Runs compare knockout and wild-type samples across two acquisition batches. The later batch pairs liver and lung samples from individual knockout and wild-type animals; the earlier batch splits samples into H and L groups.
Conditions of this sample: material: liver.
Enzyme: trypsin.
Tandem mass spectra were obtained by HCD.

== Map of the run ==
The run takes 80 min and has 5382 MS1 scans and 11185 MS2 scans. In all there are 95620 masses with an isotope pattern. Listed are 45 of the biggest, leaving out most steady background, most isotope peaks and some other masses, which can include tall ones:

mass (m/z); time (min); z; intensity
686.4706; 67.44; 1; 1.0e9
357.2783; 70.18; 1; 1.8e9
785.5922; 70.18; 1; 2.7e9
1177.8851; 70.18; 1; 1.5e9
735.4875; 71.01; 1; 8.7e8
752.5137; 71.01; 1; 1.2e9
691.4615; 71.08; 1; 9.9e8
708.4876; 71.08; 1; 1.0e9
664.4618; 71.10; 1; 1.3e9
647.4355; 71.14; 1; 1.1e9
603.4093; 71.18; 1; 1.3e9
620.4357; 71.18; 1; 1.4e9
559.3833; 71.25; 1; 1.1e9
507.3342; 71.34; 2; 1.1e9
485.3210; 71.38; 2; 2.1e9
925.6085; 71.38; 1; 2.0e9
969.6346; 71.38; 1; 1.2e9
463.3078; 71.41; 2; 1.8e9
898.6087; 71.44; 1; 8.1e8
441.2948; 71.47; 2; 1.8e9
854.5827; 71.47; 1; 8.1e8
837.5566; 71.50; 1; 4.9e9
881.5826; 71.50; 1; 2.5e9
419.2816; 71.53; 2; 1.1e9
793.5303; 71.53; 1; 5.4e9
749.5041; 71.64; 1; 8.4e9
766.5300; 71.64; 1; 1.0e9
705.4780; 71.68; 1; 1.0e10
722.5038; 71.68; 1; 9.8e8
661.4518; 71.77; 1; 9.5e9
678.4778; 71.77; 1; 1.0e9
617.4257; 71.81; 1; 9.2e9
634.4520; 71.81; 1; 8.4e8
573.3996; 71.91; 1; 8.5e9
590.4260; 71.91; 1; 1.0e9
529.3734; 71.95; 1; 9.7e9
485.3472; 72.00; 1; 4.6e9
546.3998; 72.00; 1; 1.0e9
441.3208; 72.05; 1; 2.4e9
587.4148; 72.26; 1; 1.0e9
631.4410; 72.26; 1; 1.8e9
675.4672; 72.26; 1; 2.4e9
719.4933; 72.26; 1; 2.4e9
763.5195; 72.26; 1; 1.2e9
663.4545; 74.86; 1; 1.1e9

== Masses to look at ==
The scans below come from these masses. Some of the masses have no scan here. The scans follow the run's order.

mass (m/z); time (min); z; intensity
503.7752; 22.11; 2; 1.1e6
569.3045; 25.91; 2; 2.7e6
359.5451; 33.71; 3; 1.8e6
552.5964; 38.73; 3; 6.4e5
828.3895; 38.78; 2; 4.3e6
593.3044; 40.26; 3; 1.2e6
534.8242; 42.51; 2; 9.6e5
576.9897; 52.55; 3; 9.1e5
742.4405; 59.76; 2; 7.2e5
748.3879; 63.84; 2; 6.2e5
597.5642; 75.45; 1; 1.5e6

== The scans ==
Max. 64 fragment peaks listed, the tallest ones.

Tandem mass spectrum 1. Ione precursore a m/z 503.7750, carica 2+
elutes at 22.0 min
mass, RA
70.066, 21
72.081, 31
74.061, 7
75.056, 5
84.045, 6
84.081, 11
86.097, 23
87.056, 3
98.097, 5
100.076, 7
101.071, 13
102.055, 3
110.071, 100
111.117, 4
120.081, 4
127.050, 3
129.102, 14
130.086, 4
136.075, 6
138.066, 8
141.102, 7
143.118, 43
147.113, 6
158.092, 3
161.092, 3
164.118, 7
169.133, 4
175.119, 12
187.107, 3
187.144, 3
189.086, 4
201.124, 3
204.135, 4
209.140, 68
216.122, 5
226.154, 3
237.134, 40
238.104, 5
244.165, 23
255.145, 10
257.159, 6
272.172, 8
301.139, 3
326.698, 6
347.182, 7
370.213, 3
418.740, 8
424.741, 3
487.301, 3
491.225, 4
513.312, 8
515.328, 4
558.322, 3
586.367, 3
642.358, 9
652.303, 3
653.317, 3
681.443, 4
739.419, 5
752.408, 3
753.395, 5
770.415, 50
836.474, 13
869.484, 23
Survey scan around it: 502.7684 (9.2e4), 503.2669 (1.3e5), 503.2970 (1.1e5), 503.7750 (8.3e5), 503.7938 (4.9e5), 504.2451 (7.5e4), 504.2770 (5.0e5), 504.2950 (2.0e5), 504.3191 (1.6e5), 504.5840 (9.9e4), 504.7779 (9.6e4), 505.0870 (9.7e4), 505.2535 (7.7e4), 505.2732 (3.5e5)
Ions assigned: 175.119 = y1, 272.172 = y2, 513.312 = y4, 257.159 = y4++, 642.358 = y5, 770.415 = y6, 869.484 = y7, 237.134 = b2, 158.092 = y1-NH3, 255.145 = y2-NH3, 752.408 = y6-H2O, 753.395 = y6-NH3, 347.182 = b3-H2O, 209.140 = a2, 70.066 = Imm-P, 72.081 = Imm-V, 84.045 = Imm-E-H2O, 86.097 = Imm-L/I, 101.071 = Imm-Q, 102.055 = Imm-E, 110.071 = Imm-H
Peptide matches:
1) HVQEQLPR [0.99]

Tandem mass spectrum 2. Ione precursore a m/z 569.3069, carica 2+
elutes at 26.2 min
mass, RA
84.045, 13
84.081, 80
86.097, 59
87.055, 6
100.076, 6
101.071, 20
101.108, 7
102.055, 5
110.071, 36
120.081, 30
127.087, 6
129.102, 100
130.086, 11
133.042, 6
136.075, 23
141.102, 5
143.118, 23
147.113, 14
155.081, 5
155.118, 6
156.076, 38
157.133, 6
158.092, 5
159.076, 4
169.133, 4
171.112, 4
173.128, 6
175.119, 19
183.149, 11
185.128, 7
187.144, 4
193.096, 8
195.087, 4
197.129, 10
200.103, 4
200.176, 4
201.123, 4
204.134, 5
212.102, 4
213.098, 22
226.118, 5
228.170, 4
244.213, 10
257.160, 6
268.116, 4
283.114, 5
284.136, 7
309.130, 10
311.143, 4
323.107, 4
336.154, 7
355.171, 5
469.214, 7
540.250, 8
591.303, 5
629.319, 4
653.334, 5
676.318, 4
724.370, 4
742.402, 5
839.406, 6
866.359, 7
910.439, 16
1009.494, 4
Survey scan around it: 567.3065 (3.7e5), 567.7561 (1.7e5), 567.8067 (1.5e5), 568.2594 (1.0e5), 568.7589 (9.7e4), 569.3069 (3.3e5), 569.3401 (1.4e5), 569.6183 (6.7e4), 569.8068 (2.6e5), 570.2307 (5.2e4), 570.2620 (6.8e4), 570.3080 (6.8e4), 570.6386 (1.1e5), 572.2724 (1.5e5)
Ions assigned: 156.076 = y1, 213.098 = y2, 284.136 = y3, 355.171 = y4, 469.214 = y5, 540.250 = y6, 653.334 = y7, 724.370 = y8, 839.406 = y9, 910.439 = y10, 1009.494 = y11, 228.170 = b2, 195.087 = y2-H2O, 101.108 = a1, 200.176 = a2, 200.103 = internal AAG, 84.081 = Imm-K-NH3, 86.097 = Imm-L/I, 87.055 = Imm-N, 110.071 = Imm-H
Peptide matches:
1) KVADALANAAGH [0.99]

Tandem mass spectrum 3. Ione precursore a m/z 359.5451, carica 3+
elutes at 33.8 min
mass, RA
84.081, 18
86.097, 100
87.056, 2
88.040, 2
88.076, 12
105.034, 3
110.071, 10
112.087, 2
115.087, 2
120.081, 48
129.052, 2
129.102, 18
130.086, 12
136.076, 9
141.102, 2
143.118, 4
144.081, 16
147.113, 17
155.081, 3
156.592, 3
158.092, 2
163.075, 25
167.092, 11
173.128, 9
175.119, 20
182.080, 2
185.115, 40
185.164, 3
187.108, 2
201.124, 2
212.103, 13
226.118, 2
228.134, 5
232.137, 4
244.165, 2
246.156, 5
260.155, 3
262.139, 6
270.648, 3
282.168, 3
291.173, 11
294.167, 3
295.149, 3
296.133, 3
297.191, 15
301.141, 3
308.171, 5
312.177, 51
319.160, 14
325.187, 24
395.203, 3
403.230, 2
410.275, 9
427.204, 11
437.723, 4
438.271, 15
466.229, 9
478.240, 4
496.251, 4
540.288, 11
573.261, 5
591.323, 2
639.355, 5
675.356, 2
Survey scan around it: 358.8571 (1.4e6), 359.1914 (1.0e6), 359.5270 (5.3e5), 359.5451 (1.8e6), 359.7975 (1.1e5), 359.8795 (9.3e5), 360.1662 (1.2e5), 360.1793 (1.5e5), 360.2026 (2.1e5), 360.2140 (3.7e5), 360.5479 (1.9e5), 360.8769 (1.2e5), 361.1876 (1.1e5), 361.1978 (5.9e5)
Ions assigned: 175.119 = y1, 312.177 = y2, 156.592 = y2++, 427.204 = y3, 540.288 = y4, 270.648 = y4++, 639.355 = y5, 155.081 = b2, 212.103 = b3, 325.187 = b4, 438.271 = b5, 158.092 = y1-NH3, 294.167 = y2-H2O, 295.149 = y2-NH3, 297.191 = a4, 410.275 = a5, 228.134 = internal GGL, 86.097 = Imm-L/I, 88.040 = Imm-D, 110.071 = Imm-H, 112.087 = Imm-R-NH3
Peptide matches:
1) PGGLLVIDHR [0.99]

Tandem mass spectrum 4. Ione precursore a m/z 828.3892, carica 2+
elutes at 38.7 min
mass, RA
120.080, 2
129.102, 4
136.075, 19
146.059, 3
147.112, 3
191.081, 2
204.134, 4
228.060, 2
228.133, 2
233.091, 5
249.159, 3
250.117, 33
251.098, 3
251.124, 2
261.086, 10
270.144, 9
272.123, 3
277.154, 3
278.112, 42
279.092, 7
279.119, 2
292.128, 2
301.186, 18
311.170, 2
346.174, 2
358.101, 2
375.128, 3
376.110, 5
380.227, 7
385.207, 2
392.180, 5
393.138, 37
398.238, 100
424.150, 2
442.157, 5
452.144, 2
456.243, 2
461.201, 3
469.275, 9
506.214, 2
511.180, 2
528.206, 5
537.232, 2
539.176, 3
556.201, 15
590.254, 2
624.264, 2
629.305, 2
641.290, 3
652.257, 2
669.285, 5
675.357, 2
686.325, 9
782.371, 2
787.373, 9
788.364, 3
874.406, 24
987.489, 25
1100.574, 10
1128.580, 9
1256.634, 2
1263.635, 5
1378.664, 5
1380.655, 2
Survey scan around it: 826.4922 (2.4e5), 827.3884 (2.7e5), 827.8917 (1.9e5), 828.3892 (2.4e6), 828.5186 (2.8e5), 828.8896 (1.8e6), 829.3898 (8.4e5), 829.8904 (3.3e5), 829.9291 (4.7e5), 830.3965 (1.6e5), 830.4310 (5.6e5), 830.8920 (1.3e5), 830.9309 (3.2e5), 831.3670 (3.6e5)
Ions assigned: 147.112 = y1, 204.134 = y2, 301.186 = y3, 398.238 = y4, 469.275 = y5, 629.305 = y6, 686.325 = y7, 787.373 = y8, 874.406 = y9, 987.489 = y10, 1100.574 = y11, 1263.635 = y12, 1378.664 = y13, 278.112 = b2, 393.138 = b3, 556.201 = b4, 669.285 = b5, 782.371 = b6, 129.102 = y1-H2O, 380.227 = y4-H2O, 261.086 = b2-NH3, 375.128 = b3-H2O, 376.110 = b3-NH3, 539.176 = b4-NH3, 652.257 = b5-NH3, 250.117 = a2, 528.206 = a4, 641.290 = a5, 249.159 = internal YI-CO, 277.154 = internal YI, 392.180 = internal DYI, 442.157 = internal YDY, 136.075 = Imm-Y
Peptide matches:
1) NYDYILSTGC(+57.02)APPGK [0.99]

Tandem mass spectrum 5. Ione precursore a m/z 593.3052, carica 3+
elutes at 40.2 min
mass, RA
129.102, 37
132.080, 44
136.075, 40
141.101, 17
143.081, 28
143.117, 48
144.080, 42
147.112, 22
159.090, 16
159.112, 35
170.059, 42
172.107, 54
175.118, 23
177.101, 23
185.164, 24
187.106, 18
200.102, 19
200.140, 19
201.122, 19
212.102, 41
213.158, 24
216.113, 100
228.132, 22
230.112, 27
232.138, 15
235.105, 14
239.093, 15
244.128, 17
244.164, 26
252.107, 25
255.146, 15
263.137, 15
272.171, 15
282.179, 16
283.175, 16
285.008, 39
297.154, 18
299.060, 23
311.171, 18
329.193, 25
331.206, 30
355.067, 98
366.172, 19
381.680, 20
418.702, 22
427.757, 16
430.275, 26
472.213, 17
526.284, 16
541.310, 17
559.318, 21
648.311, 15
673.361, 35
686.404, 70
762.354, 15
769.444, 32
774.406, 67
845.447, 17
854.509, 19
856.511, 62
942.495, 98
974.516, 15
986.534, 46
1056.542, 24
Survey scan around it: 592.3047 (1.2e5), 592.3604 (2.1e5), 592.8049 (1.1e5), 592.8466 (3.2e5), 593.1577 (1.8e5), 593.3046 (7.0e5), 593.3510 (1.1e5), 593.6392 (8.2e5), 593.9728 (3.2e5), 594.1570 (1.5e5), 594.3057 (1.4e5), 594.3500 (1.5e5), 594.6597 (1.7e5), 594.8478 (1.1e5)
Ions assigned: 175.118 = y1, 232.138 = y2, 331.206 = y3, 430.275 = y4, 559.318 = y5, 673.361 = y6, 774.406 = y7, 845.447 = y8, 942.495 = y9, 1056.542 = y10, 472.213 = b3, 418.702 = b6++, 541.310 = y5-H2O, 216.113 = a1, 329.193 = a2, 159.090 = Imm-W
Peptide matches:
1) (+57.02)-WIDIHNPATNEVVGR [0.65]

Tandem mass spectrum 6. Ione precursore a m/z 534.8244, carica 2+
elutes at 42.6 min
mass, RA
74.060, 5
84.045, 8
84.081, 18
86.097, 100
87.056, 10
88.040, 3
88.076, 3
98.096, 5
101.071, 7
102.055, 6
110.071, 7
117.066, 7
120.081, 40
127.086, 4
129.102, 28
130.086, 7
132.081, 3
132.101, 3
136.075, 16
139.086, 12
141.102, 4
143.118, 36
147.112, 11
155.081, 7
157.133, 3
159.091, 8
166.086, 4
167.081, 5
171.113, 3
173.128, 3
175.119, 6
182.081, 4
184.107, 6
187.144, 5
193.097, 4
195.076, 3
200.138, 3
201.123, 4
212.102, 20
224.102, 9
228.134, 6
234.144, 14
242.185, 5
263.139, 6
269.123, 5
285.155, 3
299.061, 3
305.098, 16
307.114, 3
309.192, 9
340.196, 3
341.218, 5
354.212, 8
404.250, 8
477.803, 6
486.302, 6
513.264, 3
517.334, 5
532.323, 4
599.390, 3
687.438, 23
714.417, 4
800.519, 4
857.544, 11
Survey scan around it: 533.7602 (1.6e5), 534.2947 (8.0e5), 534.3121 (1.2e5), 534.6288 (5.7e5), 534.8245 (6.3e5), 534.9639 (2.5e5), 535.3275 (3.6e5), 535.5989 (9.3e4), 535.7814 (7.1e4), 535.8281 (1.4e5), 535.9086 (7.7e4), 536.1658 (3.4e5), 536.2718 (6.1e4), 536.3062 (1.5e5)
Ions assigned: 147.112 = y1, 234.144 = y2, 404.250 = y4, 517.334 = y5, 687.438 = y7, 800.519 = y8, 857.544 = y9, 477.803 = y10++, 212.102 = b2, 269.123 = b3, 129.102 = y1-H2O, 130.086 = y1-NH3, 87.056 = a1, 184.107 = a2, 228.134 = internal GIG, 341.218 = internal GIGL, 84.081 = Imm-K-NH3, 86.097 = Imm-L/I
Peptide matches:
1) (+57.02)-GPGIGLLGISK [0.85]

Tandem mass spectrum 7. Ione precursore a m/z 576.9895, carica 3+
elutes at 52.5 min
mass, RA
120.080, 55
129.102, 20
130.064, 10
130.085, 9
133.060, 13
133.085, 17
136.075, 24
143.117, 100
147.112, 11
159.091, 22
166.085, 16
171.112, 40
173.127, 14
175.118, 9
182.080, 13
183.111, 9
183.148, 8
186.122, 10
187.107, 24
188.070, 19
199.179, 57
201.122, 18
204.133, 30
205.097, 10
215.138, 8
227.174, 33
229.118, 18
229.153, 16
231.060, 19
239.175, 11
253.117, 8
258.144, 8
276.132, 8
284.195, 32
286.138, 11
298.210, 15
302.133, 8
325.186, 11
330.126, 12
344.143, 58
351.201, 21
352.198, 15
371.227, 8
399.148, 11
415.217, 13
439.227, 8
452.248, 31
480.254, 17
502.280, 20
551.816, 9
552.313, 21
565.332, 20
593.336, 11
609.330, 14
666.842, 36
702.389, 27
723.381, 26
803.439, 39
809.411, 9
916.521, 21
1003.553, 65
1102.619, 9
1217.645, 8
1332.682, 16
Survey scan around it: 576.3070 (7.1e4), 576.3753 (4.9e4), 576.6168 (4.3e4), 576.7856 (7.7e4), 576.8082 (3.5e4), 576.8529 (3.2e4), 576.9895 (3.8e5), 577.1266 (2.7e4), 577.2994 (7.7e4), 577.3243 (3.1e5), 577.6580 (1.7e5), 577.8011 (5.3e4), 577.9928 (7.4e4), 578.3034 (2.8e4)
Ions assigned: 147.112 = y1, 204.133 = y2, 351.201 = y3, 452.248 = y4, 565.332 = y5, 702.389 = y6, 803.439 = y7, 916.521 = y8, 1003.553 = y9, 502.280 = y9++, 1102.619 = y10, 551.816 = y10++, 1217.645 = y11, 609.330 = y11++, 1332.682 = y12, 666.842 = y12++, 723.381 = y13++, 171.112 = b2, 284.195 = b3, 129.102 = y1-H2O, 130.085 = y1-NH3, 186.122 = y2-H2O, 187.107 = y2-NH3, 143.117 = a2, 173.127 = internal SL-CO, 183.111 = internal SL-H2O, 199.179 = internal LI-CO, 201.122 = internal SL, 205.097 = internal FG, 215.138 = internal LT, 227.174 = internal LI, 229.118 = internal LD, 231.060 = internal DD, 302.133 = internal DVS, 330.126 = internal DDV, 344.143 = internal LDD, 352.198 = internal LTH, 415.217 = internal DVSL, 439.227 = internal SLTH, 120.080 = Imm-F
Peptide matches:
1) GLILDDVSLTHLTFGK [0.99]

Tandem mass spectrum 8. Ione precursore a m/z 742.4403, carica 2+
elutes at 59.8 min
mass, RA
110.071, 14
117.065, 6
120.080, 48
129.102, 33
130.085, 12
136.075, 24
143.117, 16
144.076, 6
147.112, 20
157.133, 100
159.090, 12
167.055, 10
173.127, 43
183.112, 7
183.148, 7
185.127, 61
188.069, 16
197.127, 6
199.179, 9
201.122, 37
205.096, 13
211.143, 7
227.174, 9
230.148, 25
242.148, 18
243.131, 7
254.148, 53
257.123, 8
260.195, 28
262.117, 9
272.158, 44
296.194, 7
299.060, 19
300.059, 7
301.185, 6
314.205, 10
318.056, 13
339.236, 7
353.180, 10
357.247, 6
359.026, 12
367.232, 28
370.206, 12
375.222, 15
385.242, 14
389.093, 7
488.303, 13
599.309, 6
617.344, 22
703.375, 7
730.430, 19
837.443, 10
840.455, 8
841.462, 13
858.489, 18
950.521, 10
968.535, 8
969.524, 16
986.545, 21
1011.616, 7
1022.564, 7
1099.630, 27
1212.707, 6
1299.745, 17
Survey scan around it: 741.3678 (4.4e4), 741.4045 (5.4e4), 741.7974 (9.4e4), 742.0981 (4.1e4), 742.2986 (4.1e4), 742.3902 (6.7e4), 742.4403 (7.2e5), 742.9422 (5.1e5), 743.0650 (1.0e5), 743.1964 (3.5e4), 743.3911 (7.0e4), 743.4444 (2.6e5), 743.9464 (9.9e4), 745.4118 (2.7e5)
Ions assigned: 147.112 = y1, 260.195 = y2, 375.222 = y3, 488.303 = y4, 617.344 = y5, 730.430 = y6, 858.489 = y7, 986.545 = y8, 1099.630 = y9, 1212.707 = y10, 1299.745 = y11, 185.127 = b2, 272.158 = b3, 385.242 = b4, 129.102 = y1-H2O, 130.085 = y1-NH3, 841.462 = y7-NH3, 968.535 = y8-H2O, 969.524 = y8-NH3, 254.148 = b3-H2O, 367.232 = b4-H2O, 157.133 = a2, 357.247 = a4, 173.127 = internal IS-CO, 183.112 = internal IS-H2O, 199.179 = internal IL-CO, 201.122 = internal IS, 227.174 = internal IL, 242.148 = internal LQ, 243.131 = internal IE, 257.123 = internal QQ, 296.194 = internal ISI-H2O, 314.205 = internal ISI, 370.206 = internal LQQ
Peptide matches:
1) AISILQQIELDLK [0.99]

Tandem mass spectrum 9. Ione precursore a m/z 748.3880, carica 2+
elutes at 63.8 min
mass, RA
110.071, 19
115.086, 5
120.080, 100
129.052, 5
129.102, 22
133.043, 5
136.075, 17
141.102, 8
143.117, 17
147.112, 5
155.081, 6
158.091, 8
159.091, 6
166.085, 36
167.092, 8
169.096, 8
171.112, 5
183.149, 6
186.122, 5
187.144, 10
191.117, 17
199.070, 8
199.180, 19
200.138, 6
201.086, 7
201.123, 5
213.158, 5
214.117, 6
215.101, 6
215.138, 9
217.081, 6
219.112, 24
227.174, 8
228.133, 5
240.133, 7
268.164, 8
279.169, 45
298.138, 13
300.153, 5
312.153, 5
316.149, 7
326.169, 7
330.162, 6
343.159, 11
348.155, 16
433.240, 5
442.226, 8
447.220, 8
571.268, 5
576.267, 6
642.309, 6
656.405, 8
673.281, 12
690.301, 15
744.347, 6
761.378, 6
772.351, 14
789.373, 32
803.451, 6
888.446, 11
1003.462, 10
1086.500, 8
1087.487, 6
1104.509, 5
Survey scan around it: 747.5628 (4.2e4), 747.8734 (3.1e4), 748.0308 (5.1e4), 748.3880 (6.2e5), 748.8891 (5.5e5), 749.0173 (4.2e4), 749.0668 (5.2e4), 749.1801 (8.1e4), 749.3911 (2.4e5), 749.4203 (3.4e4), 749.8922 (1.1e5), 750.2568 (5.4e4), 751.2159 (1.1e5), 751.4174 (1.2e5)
Ions assigned: 166.085 = y1, 279.169 = y2, 219.112 = b2, 348.155 = b3, 447.220 = b4, 576.267 = b5, 690.301 = b6, 789.373 = b7, 888.446 = b8, 1003.462 = b9, 1104.509 = b10, 673.281 = b6-NH3, 772.351 = b7-NH3, 1086.500 = b10-H2O, 1087.487 = b10-NH3, 191.117 = a2, 761.378 = a7, 186.122 = internal NV-CO, 187.144 = internal TI-CO, 199.070 = internal DT-H2O, 199.180 = internal IL-CO, 201.086 = internal AE, 214.117 = internal NV, 215.101 = internal VD, 215.138 = internal TI, 217.081 = internal DT, 227.174 = internal IL, 298.138 = internal VDT-H2O, 300.153 = internal AEV, 312.153 = internal DTI-H2O, 316.149 = internal VDT, 330.162 = internal DTI, 343.159 = internal VEN, 442.226 = internal VENV, 120.080 = Imm-F
Peptide matches:
1) FAEVENVVDTILF [0.99]

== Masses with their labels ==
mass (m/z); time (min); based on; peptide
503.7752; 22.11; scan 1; HVQEQLPR
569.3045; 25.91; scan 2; KVADALANAAGH
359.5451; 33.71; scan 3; PGGLLVIDHR
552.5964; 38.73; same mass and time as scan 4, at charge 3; NYDYILSTGC(+57.02)APPGK
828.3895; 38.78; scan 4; NYDYILSTGC(+57.02)APPGK
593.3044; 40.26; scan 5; (+57.02)-WIDIHNPATNEVVGR (uncertain)
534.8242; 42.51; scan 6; (+57.02)-GPGIGLLGISK
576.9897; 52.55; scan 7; GLILDDVSLTHLTFGK
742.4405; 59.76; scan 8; AISILQQIELDLK
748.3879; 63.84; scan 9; FAEVENVVDTILF
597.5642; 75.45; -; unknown